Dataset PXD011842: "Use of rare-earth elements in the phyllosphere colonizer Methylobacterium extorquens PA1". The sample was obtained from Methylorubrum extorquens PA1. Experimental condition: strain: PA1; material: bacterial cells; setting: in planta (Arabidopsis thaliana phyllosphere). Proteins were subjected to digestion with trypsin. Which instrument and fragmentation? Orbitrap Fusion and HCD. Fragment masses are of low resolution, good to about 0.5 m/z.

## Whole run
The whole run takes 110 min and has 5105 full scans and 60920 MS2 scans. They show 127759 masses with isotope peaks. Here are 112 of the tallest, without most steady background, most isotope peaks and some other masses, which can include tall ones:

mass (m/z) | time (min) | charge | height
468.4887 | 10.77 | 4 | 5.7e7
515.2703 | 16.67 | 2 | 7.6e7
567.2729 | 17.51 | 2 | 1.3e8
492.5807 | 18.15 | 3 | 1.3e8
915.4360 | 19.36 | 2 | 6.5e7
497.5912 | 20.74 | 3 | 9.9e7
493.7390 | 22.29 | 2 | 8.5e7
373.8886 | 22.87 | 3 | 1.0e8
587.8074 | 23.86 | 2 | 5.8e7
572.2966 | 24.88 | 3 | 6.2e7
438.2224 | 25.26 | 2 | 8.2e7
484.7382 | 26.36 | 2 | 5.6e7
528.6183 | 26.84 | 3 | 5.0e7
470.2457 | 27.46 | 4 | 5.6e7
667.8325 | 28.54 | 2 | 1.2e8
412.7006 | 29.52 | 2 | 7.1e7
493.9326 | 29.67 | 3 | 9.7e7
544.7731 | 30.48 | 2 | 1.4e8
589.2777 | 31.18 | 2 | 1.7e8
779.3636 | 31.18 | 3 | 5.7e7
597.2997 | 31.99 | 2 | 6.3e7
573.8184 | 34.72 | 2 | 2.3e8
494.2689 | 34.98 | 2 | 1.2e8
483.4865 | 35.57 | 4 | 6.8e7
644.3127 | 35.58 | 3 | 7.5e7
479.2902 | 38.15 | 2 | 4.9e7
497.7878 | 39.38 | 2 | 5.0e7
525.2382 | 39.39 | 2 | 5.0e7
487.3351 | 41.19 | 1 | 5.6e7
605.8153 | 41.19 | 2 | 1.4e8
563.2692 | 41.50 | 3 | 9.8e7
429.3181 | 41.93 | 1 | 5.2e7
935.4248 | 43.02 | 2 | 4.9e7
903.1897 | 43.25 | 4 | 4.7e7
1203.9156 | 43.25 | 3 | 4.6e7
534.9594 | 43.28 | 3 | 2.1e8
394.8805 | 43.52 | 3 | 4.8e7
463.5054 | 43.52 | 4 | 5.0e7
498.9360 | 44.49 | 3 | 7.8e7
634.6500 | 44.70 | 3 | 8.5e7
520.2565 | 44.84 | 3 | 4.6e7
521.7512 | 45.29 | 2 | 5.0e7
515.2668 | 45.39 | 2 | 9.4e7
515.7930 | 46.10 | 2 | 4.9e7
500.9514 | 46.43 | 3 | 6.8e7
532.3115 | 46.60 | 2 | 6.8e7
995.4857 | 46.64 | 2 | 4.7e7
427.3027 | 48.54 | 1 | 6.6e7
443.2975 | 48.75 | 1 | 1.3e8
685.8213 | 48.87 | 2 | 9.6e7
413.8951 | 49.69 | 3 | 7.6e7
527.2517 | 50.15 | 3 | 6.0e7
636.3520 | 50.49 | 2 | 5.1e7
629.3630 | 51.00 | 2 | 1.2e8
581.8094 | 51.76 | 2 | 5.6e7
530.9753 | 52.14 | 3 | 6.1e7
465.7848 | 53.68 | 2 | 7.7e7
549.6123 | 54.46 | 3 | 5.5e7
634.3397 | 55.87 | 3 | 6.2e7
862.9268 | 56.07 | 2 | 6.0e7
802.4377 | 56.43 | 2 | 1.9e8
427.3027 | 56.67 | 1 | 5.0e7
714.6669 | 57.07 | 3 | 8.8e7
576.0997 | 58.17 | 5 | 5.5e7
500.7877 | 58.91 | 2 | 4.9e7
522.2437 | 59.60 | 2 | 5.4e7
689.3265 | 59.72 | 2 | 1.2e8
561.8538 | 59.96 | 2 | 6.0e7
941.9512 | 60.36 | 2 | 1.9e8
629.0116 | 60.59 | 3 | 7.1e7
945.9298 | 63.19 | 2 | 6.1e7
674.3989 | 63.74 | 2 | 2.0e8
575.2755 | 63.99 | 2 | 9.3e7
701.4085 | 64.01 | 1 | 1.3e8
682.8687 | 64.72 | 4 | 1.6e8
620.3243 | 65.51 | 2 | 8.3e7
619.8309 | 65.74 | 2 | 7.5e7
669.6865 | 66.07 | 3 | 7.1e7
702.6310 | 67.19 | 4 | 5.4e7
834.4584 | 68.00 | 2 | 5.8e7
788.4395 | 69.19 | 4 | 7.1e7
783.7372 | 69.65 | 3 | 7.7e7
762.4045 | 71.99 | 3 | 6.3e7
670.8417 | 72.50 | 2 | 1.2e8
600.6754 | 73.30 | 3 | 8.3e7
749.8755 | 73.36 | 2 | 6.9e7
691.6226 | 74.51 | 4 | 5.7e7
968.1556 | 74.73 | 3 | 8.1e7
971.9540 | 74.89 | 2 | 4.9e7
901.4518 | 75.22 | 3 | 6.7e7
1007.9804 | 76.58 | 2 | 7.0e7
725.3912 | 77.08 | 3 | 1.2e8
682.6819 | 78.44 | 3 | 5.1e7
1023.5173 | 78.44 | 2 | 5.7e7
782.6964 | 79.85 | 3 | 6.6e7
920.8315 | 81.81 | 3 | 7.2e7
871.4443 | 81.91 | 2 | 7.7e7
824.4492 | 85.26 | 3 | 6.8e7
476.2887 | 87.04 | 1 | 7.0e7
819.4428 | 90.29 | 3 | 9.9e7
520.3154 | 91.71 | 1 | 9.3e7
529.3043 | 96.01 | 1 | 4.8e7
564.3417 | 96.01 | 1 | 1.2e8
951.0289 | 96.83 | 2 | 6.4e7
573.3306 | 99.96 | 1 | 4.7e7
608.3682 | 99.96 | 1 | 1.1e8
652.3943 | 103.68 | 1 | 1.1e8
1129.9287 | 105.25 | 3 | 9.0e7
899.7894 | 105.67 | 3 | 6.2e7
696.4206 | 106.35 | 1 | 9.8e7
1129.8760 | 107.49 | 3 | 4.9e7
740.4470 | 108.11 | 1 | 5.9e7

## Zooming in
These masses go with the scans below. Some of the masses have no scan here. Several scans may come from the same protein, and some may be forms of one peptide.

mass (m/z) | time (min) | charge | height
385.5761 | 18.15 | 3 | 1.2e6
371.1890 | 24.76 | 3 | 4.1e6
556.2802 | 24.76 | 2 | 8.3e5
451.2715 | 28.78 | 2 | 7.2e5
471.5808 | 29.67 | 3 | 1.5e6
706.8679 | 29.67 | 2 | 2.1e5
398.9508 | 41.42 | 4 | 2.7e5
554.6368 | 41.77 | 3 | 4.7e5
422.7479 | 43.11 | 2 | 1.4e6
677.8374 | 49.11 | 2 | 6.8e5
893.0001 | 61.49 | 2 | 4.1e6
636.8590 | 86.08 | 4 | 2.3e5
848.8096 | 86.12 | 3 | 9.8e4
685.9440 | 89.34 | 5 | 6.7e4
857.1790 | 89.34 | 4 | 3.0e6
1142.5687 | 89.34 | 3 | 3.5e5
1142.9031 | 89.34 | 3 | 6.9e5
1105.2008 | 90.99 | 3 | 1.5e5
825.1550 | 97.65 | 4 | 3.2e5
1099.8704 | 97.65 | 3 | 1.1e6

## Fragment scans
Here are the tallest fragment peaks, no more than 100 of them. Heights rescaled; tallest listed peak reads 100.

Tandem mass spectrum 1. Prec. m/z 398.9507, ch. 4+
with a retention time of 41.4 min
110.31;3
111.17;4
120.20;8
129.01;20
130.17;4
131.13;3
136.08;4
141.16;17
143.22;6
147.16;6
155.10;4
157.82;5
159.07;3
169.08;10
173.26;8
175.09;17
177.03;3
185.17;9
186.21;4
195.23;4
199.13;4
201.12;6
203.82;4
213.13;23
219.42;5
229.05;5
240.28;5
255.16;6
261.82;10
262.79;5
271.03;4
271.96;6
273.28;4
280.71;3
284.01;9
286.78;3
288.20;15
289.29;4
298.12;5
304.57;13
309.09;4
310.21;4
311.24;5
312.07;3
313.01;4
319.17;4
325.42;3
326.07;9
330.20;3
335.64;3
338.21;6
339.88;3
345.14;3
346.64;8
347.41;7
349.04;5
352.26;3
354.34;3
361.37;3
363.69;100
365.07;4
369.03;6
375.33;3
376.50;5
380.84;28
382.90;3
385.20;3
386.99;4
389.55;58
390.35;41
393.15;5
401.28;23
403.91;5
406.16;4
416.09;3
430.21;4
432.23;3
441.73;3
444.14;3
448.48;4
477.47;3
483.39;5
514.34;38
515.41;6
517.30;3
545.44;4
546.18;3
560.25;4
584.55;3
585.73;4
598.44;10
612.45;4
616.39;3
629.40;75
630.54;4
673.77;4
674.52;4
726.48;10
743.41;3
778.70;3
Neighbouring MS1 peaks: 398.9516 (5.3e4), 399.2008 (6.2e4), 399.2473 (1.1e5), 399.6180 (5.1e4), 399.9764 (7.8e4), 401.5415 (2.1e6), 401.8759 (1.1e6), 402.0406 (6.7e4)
Fragment ions: none made
Leading candidate: no reliable match

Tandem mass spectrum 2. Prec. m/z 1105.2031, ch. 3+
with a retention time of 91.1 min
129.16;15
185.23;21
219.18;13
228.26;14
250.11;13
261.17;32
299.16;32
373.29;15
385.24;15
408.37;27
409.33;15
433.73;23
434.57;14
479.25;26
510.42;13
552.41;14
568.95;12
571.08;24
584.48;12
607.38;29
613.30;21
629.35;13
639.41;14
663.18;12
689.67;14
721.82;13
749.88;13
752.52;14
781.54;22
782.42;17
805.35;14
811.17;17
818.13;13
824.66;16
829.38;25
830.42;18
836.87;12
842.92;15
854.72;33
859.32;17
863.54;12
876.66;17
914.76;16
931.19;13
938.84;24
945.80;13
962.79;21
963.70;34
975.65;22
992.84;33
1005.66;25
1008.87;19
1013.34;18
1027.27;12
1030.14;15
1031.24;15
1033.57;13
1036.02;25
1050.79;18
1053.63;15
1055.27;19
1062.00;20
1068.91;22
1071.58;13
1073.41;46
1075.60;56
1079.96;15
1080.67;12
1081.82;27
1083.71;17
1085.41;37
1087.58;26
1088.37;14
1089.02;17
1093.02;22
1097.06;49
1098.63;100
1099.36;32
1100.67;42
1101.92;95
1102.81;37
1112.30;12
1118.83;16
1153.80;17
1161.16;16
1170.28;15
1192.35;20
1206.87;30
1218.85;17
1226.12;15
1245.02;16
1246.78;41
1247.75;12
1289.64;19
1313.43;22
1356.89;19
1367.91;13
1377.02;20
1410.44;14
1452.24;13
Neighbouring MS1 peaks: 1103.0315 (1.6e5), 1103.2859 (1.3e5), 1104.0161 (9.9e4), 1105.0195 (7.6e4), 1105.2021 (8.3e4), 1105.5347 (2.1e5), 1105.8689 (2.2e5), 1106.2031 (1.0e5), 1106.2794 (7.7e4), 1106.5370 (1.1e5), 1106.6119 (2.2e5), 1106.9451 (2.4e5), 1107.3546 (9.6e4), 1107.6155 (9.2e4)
Fragment ions: {"y2 +NK": 261.17, "y3 +F": 408.37, "y4 +A": 479.25, "y6 +GA": 607.38, "y10": 1005.66, "y11 +L": 1118.83, "y32^3+": 1081.82, "b2 +AL": 185.23, "b6": 613.30, "b15^2+": 811.17, "b16^2+ +S": 854.72, "b21^2+": 1055.27, "b22^2+ +S": 1098.63, "y1-H2O": 129.16, "y11-H2O": 1100.67, "b10-NH3": 1053.63, "parent-H2O^3+": 1099.36}
Leading candidate: ALEVAEEKEAM[Oxidation]AQFGSADSGASLGDILGAAFNK
Probability: 90%
Runners-up: none in contention
Source protein: 30S ribosomal protein S1 (rpsA, A0A1S1P200, Methylorubrum extorquens)

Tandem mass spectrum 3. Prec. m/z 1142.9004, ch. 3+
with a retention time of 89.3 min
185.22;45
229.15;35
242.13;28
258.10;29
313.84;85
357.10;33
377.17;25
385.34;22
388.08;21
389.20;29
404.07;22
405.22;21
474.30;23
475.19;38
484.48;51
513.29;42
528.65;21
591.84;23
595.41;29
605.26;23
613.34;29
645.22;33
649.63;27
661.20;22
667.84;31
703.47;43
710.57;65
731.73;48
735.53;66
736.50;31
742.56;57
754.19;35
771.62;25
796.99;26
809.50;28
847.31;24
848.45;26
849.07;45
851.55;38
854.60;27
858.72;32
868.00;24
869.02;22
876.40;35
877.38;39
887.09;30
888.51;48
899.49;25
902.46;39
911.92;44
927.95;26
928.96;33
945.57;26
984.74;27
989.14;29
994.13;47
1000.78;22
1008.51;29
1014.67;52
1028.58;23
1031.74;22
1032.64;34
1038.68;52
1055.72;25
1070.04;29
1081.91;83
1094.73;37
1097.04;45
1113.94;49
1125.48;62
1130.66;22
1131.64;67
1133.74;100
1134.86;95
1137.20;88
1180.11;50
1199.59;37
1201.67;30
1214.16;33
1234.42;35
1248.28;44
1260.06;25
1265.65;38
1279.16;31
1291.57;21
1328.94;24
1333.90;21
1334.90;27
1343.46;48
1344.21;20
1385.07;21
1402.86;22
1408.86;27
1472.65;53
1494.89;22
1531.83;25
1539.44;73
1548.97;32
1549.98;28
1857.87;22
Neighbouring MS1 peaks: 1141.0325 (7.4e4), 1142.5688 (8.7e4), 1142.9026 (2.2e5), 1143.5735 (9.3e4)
Fragment ions: {"y3 +NKK": 389.20, "y7": 735.53, "y8 +L": 848.45, "y11 +GDI": 1133.74, "y13 +SL": 1333.90, "y15^2+ +GA": 731.73, "y16 +S": 1548.97, "y18^2+ +AD": 868.00, "y19^2+ +S": 911.92, "y25^2+": 1214.16, "b2 +AL": 185.22, "b5 +EVA": 484.48, "b6 +E": 613.34, "b11": 1201.67, "y16-NH3": 1531.83, "b6-H2O": 595.41, "a4": 385.34, "b7 or y23^3+": 742.56, "y7 13C": 736.50, "y16 13C": 1549.98}
Leading candidate: ALEVAEEKEAMAQFGSADSGASLGDILGAAFNKK selected as M+1
Probability: 65%
Runners-up: ALEVAEEKEAMAQ[Deamidated]FGSADSGASLGDILGAAFNKK, 15%
The extra dalton could be deamidation or an isotope peak.
Source protein: 30S ribosomal protein S1 (rpsA, A0A1S1P200, Methylorubrum extorquens), if the peptide is right

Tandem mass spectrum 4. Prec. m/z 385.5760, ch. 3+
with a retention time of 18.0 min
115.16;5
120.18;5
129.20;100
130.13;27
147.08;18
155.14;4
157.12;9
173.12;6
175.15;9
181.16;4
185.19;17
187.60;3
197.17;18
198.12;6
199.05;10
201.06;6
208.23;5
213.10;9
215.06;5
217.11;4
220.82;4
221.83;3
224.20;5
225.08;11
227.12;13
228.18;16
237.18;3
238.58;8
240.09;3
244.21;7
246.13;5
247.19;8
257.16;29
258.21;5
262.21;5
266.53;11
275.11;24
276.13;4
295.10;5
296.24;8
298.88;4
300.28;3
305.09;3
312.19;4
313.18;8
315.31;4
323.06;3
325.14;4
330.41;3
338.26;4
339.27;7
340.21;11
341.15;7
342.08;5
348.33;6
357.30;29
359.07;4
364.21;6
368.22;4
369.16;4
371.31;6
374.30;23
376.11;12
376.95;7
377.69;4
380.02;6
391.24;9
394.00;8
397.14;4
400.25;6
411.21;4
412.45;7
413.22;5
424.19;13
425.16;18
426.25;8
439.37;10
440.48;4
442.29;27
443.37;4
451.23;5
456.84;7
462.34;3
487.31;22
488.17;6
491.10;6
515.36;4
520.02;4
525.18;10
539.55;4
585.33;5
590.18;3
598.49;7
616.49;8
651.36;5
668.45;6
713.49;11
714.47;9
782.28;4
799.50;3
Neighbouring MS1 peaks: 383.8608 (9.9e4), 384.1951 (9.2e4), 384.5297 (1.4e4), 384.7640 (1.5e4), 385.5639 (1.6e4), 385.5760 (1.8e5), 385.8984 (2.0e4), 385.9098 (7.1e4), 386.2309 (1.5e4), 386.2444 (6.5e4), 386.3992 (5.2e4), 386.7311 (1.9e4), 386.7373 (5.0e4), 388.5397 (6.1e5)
Fragment ions: {"y1 +K": 147.08, "y2 +K": 275.11, "y3 +V": 374.30, "y4 +L": 487.31, "y5 +E": 616.49, "y6 +P": 713.49, "b3 +KLA": 313.18, "b3^2+": 157.12, "b4 +E": 442.29, "b6 +PE": 668.45, "b7^2+ +L": 391.24, "y1-H2O": 129.20, "y2-H2O": 257.16, "b2-H2O": 224.20, "b3-NH3": 296.24, "b4-H2O": 424.19, "y6^2+ or y3-NH3": 357.30, "b4 13C": 443.37, "y4 13C": 488.17}
Leading candidate: KLAEPELVKK
Probability: 99%
Runners-up: none in contention
Source protein: CarD family transcriptional regulator (BK022_12415, A0A1S1P0B5, Methylorubrum extorquens)

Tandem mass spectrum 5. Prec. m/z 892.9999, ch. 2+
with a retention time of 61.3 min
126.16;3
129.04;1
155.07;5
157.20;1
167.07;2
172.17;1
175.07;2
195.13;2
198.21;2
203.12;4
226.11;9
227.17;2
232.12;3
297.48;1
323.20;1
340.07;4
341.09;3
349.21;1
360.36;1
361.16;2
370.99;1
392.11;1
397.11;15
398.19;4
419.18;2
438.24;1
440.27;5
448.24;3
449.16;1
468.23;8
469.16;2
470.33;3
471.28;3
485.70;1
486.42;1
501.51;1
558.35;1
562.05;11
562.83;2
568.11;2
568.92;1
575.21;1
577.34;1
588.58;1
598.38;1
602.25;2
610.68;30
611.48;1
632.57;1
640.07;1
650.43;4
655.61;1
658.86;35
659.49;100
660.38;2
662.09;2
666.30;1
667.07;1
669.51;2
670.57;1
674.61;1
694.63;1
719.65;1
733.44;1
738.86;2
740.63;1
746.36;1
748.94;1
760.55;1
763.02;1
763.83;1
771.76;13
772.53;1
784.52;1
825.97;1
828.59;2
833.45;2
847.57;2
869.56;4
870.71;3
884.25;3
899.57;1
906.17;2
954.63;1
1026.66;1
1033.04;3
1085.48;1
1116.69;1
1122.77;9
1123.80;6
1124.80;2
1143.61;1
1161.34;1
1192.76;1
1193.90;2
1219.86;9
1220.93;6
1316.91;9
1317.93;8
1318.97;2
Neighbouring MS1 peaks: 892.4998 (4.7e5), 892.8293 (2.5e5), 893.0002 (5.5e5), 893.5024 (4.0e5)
Fragment ions: none made
Leading candidate: not identified

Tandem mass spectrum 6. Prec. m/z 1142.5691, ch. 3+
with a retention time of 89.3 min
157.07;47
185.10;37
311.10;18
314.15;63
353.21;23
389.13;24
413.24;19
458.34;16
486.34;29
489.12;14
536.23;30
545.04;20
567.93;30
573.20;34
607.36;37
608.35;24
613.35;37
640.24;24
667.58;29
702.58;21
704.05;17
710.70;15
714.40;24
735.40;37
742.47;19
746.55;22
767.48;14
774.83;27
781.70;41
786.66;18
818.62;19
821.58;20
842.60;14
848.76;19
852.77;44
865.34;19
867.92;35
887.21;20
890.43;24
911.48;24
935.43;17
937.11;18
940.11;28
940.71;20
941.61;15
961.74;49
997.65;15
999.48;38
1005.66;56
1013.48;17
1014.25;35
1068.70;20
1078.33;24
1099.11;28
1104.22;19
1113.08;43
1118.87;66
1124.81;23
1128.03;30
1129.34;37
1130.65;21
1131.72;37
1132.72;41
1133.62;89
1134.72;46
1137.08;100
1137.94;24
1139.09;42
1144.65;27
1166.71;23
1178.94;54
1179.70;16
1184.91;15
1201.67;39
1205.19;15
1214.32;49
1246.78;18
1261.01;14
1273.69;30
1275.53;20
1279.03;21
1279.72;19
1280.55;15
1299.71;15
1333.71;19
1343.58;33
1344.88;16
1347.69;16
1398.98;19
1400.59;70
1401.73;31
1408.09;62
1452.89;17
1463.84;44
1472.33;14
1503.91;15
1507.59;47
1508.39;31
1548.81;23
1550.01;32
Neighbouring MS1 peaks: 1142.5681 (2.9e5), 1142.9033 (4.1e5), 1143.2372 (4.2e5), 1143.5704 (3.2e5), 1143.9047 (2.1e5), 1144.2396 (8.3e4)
Relative to scan 2, this peptide measures about 112.10 Da heavier. Recurring here: that scan's b2 and b6. Shifted by that mass, divided by the ion's charge: that scan's y32^3+ to 1118.87 (y33^3+ here).
Fragment ions: {"y3 +NKK": 389.13, "y4 +F": 536.23, "y5 +A": 607.36, "y7 +GA": 735.40, "y9 +IL": 961.74, "y11 +GD": 1133.62, "y12 +L": 1246.78, "y13 +S": 1333.71, "y13^2+": 667.58, "y16 +SGA": 1548.81, "y18^2+ +AD": 867.92, "y19^2+ +S": 911.48, "y20^2+ +G": 940.11, "y21^2+ +F": 1013.48, "y23^2+ +AQ": 1113.08, "y24^2+ +M": 1178.94, "y25^2+ +A": 1214.32, "y26^3+ +E": 852.77, "y30^2+": 1507.59, "y33^3+ +LEV": 1118.87, "b2 +AL": 185.10, "b3 +E": 314.15, "b4 +V": 413.24, "b6 +AE": 613.35, "b9 +EKE": 999.48, "b11 +AM": 1201.67, "b13 +AQ": 1400.59, "y22-H2O^2+": 1068.70, "y23-H2O^2+": 1104.22, "y25-H2O^2+": 1205.19, "b24-H2O^2+": 1166.71, "a2": 157.07, "b7 or y23^3+": 742.47, "b14^2+ or y16^2+": 774.83, "y11 13C": 1134.72, "b13 13C": 1401.73}
Leading candidate: ALEVAEEKEAMAQFGSADSGASLGDILGAAFNKK
Probability: 99%
Runners-up: none in contention
Source protein: 30S ribosomal protein S1 (rpsA, A0A1S1P200, Methylorubrum extorquens)

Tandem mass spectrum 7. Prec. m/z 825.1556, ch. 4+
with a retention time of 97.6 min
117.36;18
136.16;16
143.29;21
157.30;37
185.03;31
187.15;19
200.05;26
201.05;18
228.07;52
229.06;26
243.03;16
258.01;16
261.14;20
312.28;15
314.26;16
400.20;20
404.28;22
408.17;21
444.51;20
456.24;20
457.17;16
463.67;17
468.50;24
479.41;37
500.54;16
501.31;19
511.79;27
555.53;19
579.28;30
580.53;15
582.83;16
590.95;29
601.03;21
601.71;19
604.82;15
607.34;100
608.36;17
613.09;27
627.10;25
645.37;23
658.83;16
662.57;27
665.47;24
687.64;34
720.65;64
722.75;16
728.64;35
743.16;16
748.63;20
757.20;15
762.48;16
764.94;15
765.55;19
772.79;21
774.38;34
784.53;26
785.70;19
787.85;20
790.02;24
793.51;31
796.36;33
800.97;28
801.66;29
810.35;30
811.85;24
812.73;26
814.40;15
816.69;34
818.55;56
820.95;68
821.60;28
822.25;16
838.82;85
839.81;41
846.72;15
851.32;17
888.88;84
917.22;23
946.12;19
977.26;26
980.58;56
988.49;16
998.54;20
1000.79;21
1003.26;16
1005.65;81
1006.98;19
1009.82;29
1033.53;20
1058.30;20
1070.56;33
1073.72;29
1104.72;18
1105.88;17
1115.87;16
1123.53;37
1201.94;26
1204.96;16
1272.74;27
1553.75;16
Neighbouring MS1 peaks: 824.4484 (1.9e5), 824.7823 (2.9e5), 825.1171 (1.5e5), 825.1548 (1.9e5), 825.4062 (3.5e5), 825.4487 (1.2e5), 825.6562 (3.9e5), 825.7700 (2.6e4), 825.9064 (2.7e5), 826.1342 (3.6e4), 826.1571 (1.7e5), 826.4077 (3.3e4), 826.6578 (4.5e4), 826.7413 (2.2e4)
Relative to scan 2, the neutral mass is about 15.99 Da lighter. Recurring here: that scan's b2, y2, y3, y4, y6 and y10. Shifted by that mass, divided by the ion's charge: scan 2's b16^2+ to 846.72.
Fragment ions: {"y2 +NK": 261.14, "y3 +F": 408.17, "y4 +A": 479.41, "y6 +GA": 607.34, "y7 +L": 720.65, "y10 +GDI": 1005.65, "b2 +AL": 185.03, "b3 +E": 314.26, "b9^2+": 500.54, "b10 +A": 1070.56, "b12 +MA": 1272.74, "b14^2+ +QF": 774.38, "b16^2+ +GS": 846.72, "y10-NH3": 988.49, "a2": 157.30, "parent-H2O^4+": 820.95, "y6 13C": 608.36}
Leading candidate: ALEVAEEKEAMAQFGSADSGASLGDILGAAFNK
Probability: 90%
Runners-up: none in contention
Source protein: 30S ribosomal protein S1 (rpsA, A0A1S1P200, Methylorubrum extorquens)

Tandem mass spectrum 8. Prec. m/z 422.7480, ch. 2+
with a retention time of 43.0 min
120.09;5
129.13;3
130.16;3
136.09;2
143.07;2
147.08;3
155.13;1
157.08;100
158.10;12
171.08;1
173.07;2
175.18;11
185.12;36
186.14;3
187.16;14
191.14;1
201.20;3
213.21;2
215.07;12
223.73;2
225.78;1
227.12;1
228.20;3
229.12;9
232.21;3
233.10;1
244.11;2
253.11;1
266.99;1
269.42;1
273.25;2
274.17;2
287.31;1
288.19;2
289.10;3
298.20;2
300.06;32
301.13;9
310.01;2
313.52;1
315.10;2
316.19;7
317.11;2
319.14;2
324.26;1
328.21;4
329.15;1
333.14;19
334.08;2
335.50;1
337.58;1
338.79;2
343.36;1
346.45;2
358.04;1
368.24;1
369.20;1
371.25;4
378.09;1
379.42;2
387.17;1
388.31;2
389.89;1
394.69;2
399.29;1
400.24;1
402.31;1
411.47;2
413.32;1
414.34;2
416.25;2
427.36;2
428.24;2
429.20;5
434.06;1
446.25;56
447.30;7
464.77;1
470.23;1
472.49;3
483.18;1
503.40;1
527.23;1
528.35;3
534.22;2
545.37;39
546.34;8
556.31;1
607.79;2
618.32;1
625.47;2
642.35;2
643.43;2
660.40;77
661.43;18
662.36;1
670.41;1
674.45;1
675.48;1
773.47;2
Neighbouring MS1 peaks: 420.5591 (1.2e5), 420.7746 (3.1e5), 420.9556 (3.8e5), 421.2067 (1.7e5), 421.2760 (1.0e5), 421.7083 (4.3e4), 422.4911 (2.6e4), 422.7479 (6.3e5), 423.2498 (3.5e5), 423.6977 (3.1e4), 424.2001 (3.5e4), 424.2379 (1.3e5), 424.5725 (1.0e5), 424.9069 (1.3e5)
Fragment ions: {"y1 +R": 175.18, "y2 +G": 232.21, "y3 +T": 333.14, "y4 +L": 446.25, "y5 +V": 545.37, "y6 +D": 660.40, "y7 +L": 773.47, "b2 +AL": 185.12, "b3 +D": 300.06, "y2-NH3": 215.07, "y3-H2O": 315.10, "y3-NH3": 316.19, "y4-H2O": 428.24, "y4-NH3": 429.20, "y5-NH3": 528.35, "a2": 157.08, "a4": 371.25, "y4 13C": 447.30, "y5 13C": 546.34, "y6 13C": 661.43}
Leading candidate: ALDVLTGR
Probability: 99%
Runners-up: none in contention
Source protein: CarD family transcriptional regulator (BK022_12415, A0A1S1P0B5, Methylorubrum extorquens)

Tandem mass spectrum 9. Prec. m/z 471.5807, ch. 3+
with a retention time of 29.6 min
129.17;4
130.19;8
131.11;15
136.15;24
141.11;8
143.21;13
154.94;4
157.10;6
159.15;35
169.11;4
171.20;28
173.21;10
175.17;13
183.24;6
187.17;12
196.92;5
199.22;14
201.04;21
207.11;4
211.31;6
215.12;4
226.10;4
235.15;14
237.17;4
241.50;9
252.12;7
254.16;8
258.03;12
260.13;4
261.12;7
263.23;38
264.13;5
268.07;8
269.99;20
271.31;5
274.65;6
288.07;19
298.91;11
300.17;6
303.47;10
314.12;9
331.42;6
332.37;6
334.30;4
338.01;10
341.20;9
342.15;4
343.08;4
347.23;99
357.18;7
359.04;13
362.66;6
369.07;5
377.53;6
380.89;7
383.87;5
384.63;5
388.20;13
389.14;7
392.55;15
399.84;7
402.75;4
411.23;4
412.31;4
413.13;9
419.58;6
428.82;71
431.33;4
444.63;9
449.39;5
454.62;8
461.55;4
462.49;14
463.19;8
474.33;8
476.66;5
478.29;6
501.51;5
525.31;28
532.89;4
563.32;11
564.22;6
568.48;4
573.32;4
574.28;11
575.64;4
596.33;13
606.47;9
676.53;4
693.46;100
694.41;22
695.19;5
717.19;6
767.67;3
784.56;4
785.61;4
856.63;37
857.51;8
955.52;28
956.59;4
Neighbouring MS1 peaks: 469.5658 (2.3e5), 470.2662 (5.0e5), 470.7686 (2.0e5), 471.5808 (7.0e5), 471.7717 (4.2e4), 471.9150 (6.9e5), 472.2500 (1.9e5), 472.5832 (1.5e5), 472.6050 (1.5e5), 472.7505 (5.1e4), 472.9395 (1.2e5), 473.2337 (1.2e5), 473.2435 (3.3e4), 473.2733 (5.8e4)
Fragment ions: {"y1 +R": 175.17, "y4 +GVG": 388.20, "y5 +H": 525.31, "y5^2+": 263.23, "y6 +A": 596.33, "y6^2+": 298.91, "y7 +P": 693.46, "y7^2+": 347.23, "y8 +Y": 856.63, "y8^2+": 428.82, "y9 +V": 955.52, "y9^2+": 478.29, "y11^2+ +AV": 563.32, "b2 +TG": 159.15, "b3 +E": 288.07, "b4 +A": 359.04, "b9^2+": 444.63, "y3-NH3": 314.12, "b2-H2O": 141.11, "b4-H2O": 341.20, "a2": 131.11, "a3": 260.13, "imm Y": 136.15, "y7 13C": 694.41, "y8 13C": 857.51, "y9 13C": 956.59}
Leading candidate: TGEAVVYPAHGVGR
Probability: 99%
Runners-up: none in contention
Source protein: CarD family transcriptional regulator (BK022_12415, A0A1S1P0B5, Methylorubrum extorquens)

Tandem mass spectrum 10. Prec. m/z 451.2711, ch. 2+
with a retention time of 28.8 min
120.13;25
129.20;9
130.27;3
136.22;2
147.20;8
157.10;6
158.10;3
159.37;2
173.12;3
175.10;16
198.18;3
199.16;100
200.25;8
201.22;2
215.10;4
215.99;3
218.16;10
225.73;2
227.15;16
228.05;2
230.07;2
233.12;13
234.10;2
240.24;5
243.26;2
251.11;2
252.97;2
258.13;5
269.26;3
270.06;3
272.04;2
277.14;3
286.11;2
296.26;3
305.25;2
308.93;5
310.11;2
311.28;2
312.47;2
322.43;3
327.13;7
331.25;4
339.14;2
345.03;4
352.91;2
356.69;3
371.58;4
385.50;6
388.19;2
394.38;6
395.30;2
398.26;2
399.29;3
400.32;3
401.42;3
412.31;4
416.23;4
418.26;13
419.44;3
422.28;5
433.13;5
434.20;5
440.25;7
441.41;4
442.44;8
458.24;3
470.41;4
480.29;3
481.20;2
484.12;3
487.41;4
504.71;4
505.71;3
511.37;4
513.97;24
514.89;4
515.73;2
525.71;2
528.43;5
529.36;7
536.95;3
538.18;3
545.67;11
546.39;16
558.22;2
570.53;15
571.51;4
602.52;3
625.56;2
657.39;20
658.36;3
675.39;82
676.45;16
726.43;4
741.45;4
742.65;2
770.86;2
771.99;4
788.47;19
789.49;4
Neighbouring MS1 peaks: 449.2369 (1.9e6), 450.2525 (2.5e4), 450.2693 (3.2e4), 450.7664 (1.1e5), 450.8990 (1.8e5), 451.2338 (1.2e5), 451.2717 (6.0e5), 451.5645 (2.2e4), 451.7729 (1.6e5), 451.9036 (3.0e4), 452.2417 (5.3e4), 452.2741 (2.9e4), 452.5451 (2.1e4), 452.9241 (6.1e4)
Fragment ions: {"y1 +K": 147.20, "y2 +A": 218.16, "y3 +L": 331.25, "y4 +S": 418.26, "y5 +Q": 546.39, "y6 +E": 675.39, "y7 +I": 788.47, "b2 +LI": 227.15, "y1-H2O": 129.20, "y4-H2O": 400.32, "y5-NH3": 529.36, "y6-H2O": 657.39, "a2": 199.16, "parent-H2O^2+": 442.44, "y4 13C": 419.44, "y6 13C": 676.45, "y7 13C": 789.49}
Leading candidate: LIEQSLAK
Probability: 99%
Runners-up: none in contention
Source protein: CarD family transcriptional regulator (BK022_12415, A0A1S1P0B5, Methylorubrum extorquens)

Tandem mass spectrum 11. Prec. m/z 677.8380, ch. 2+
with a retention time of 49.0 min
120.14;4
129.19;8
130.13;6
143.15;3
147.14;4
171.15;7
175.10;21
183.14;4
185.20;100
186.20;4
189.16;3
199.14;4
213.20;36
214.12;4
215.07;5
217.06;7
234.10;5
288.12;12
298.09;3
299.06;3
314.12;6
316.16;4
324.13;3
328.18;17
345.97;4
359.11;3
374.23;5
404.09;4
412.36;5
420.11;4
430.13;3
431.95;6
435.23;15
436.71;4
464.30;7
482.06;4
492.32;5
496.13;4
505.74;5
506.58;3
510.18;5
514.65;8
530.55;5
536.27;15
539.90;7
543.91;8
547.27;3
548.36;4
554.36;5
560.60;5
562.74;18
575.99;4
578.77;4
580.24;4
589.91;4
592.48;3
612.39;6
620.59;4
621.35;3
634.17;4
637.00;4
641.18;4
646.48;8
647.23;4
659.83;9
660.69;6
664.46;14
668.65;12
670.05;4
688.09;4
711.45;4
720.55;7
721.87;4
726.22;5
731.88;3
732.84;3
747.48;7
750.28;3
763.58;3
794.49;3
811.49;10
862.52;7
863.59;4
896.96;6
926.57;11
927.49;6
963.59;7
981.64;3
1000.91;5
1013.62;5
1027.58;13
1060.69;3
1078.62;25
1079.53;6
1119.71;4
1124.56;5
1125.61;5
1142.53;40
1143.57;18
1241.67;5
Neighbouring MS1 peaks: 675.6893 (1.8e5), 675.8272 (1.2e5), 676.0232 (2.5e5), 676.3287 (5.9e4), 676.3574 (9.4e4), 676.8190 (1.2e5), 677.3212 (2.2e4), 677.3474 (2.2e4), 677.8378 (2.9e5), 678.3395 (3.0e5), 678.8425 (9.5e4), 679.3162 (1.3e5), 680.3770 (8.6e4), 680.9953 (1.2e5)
Fragment ions: {"y1 +R": 175.10, "y2 +I": 288.12, "y3 +F": 435.23, "y4 +T": 536.27, "y5 +Q": 664.46, "y6 +M[Oxidation]": 811.49, "y7 +D": 926.57, "y8 +T": 1027.58, "y9 +D": 1142.53, "y10 +V": 1241.67, "b2 +LV": 213.20, "b3 +D": 328.18, "y9-H2O": 1124.56, "y9-H2O^2+": 562.74, "a2": 185.20, "parent-H2O^2+": 668.65, "imm F": 120.14, "y7 13C": 927.49, "y9 13C": 1143.57}
Leading candidate: LVDTDM[Oxidation]QTFIR
Probability: 99%
Runners-up: none in contention
Source protein: 30S ribosomal protein S1 (rpsA, A0A1S1P200, Methylorubrum extorquens)

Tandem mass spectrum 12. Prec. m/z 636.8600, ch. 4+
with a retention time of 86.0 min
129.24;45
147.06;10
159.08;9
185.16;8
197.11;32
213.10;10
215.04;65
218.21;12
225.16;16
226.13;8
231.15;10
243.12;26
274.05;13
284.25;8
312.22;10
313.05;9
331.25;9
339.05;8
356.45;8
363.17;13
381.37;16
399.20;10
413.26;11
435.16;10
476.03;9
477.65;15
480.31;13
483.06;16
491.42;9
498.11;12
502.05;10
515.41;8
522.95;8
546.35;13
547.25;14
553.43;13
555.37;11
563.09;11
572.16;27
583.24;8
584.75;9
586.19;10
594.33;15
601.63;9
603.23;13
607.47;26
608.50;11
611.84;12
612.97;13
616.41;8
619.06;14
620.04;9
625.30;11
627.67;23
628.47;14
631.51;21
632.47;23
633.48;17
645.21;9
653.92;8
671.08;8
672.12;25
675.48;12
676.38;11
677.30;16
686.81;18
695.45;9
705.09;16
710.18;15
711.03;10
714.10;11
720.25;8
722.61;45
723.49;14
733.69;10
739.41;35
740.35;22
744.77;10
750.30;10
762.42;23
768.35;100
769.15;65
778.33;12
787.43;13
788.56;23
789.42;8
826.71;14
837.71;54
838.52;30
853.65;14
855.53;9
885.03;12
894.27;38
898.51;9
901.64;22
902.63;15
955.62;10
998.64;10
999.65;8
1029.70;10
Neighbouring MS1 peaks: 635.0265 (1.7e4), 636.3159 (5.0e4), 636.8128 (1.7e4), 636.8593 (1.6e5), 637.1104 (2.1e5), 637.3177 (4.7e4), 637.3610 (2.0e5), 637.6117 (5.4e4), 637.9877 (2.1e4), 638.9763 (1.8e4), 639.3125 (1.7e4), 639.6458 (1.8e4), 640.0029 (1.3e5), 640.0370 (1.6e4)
Compared with scan 10, the neutral mass is about 1642.88 Da heavier. Shared peaks include that scan's y1, y2, y3, y5, y6 and y7.
Fragment ions: {"y1 +K": 147.06, "y2 +A": 218.21, "y3 +L": 331.25, "y5 +QS": 546.35, "y6 +E": 675.48, "y7 +I": 788.56, "y8 +L": 901.64, "y9 +K": 1029.70, "y9^2+": 515.41, "y11^2+ +AL": 607.47, "y12^2+ +E": 672.12, "y13^2+ +T": 722.61, "y15^2+ +TE": 837.71, "y16^2+ +I": 894.27, "y20^3+": 739.41, "y21^3+ +S": 768.35, "b2 +EI": 243.12, "y1-H2O": 129.24, "b2-H2O": 225.16, "b3-H2O": 312.22, "a2": 215.04, "y7 13C": 789.42, "y8 13C": 902.63}
Leading candidate: EISSVNKITETEALKLIEQSLAK
Probability: 99%
Runners-up: none in contention
Source protein: CarD family transcriptional regulator (BK022_12415, A0A1S1P0B5, Methylorubrum extorquens)

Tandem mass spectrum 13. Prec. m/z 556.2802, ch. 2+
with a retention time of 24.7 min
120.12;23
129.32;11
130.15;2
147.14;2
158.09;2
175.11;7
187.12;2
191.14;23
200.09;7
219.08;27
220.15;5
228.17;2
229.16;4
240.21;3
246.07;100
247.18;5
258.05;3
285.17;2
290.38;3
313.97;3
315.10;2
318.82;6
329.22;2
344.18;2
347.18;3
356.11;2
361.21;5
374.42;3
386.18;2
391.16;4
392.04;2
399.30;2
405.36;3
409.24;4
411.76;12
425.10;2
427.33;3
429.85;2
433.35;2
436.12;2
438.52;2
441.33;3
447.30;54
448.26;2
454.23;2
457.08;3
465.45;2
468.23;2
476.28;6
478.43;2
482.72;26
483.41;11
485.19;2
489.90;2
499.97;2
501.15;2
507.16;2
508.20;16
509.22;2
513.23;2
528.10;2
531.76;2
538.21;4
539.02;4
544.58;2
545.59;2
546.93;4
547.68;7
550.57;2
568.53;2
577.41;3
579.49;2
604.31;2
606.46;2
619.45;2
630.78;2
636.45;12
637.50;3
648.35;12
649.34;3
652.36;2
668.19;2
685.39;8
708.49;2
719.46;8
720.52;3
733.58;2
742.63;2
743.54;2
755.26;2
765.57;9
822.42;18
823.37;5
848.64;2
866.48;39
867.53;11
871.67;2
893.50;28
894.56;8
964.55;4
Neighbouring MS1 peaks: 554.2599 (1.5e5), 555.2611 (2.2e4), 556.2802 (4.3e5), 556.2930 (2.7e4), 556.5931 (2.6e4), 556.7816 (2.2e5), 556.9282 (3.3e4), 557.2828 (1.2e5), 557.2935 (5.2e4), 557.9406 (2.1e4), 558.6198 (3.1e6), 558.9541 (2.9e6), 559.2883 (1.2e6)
Fragment ions: {"y1 +R": 175.11, "y2 +A": 246.07, "y3 +D": 361.21, "y4 +F": 508.20, "y5 +K": 636.45, "y6 +E": 765.57, "y7 +G": 822.42, "y7^2+": 411.76, "y8 +A": 893.50, "y8^2+": 447.30, "y9 +A": 964.55, "y9^2+": 482.72, "b2 +FA": 219.08, "b4 +AG": 347.18, "b5 +E": 476.28, "b8 +KFD": 866.48, "y2-H2O": 228.17, "y2-NH3": 229.16, "b4-H2O": 329.22, "a2": 191.14, "y4 13C": 509.22, "y5 13C": 637.50, "y7 13C": 823.37, "b8 13C": 867.53, "y8 13C": 894.56}
Leading candidate: FAAGEKFDAR
Probability: 99%
Runners-up: none in contention
Source protein: 30S ribosomal protein S1 (rpsA, A0A1S1P200, Methylorubrum extorquens)

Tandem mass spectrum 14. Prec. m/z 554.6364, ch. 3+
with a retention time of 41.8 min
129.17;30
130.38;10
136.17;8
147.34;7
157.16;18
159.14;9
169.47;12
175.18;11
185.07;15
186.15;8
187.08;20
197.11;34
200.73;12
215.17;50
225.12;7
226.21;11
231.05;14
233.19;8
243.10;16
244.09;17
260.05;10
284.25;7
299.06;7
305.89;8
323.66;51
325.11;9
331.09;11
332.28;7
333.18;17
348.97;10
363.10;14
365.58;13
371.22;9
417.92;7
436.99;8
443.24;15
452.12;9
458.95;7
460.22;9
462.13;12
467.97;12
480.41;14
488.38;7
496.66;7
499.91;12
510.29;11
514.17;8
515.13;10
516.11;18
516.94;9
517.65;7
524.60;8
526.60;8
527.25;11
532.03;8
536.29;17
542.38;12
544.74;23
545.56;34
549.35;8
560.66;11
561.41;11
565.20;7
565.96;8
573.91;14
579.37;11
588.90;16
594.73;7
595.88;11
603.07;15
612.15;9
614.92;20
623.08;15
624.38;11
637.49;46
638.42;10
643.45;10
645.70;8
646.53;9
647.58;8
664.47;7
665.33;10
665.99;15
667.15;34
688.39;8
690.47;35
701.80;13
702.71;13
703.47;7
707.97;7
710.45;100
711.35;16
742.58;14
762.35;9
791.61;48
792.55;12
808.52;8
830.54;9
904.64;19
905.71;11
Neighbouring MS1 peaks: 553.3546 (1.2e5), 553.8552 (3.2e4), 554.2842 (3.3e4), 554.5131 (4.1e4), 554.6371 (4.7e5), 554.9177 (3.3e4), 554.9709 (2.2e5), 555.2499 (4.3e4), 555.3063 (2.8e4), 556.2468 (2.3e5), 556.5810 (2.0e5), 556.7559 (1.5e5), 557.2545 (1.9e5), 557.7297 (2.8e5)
Fragment ions: {"y1 +K": 147.34, "y4 +EAL": 460.22, "y5 +T": 561.41, "y6 +E": 690.47, "y7 +T": 791.61, "y8 +I": 904.64, "y10^2+ +NK": 573.91, "y12^2+ +SV": 667.15, "y13^2+ +S": 710.45, "b2 +EI": 243.10, "y1-H2O": 129.17, "b2-H2O": 225.12, "a2": 215.17, "a5": 488.38, "y7 13C": 792.55, "y8 13C": 905.71}
Leading candidate: EISSVNKITETEALK
Probability: 99%
Runners-up: none in contention
Source protein: CarD family transcriptional regulator (BK022_12415, A0A1S1P0B5, Methylorubrum extorquens)

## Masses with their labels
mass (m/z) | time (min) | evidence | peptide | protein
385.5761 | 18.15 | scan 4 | KLAEPELVKK | CarD family transcriptional regulator (A0A1S1P0B5)
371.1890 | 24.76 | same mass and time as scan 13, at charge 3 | FAAGEKFDAR | rpsA
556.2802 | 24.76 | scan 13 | FAAGEKFDAR | rpsA
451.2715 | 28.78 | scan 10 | LIEQSLAK | CarD family transcriptional regulator (A0A1S1P0B5)
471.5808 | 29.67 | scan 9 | TGEAVVYPAHGVGR | CarD family transcriptional regulator (A0A1S1P0B5)
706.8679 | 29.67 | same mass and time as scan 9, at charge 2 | TGEAVVYPAHGVGR | CarD family transcriptional regulator (A0A1S1P0B5)
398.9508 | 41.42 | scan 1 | unknown | -
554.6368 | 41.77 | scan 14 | EISSVNKITETEALK | CarD family transcriptional regulator (A0A1S1P0B5)
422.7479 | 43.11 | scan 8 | ALDVLTGR | CarD family transcriptional regulator (A0A1S1P0B5)
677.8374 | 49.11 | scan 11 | LVDTDM[Oxidation]QTFIR | rpsA
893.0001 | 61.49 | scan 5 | unknown | -
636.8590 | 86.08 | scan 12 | EISSVNKITETEALKLIEQSLAK | CarD family transcriptional regulator (A0A1S1P0B5)
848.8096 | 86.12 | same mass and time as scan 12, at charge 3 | EISSVNKITETEALKLIEQSLAK | CarD family transcriptional regulator (A0A1S1P0B5)
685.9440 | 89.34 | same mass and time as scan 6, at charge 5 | ALEVAEEKEAMAQFGSADSGASLGDILGAAFNKK | rpsA
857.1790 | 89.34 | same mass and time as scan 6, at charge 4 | ALEVAEEKEAMAQFGSADSGASLGDILGAAFNKK | rpsA
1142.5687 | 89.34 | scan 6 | ALEVAEEKEAMAQFGSADSGASLGDILGAAFNKK | rpsA
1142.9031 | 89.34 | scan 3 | ALEVAEEKEAMAQFGSADSGASLGDILGAAFNKK selected as M+1 (uncertain) | rpsA, if the peptide is right
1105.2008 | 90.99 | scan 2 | ALEVAEEKEAM[Oxidation]AQFGSADSGASLGDILGAAFNK | rpsA
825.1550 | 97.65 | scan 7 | ALEVAEEKEAMAQFGSADSGASLGDILGAAFNK | rpsA
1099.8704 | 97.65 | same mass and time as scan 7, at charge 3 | ALEVAEEKEAMAQFGSADSGASLGDILGAAFNK | rpsA

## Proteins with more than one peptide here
- Scans 2, 6, 7, 11 and 13: 4 peptides of 30S ribosomal protein S1 (rpsA, A0A1S1P200, Methylorubrum extorquens). These scans cover residues 479-489, 505-514 and 531-564 of its 570 residues. Scan 3 may belong here too.
- Scans 4, 8, 9, 10, 12 and 14: 6 peptides of CarD family transcriptional regulator (BK022_12415, A0A1S1P0B5, Methylorubrum extorquens). These scans cover residues 17-30, 72-89 and 150-172 of its 196 residues.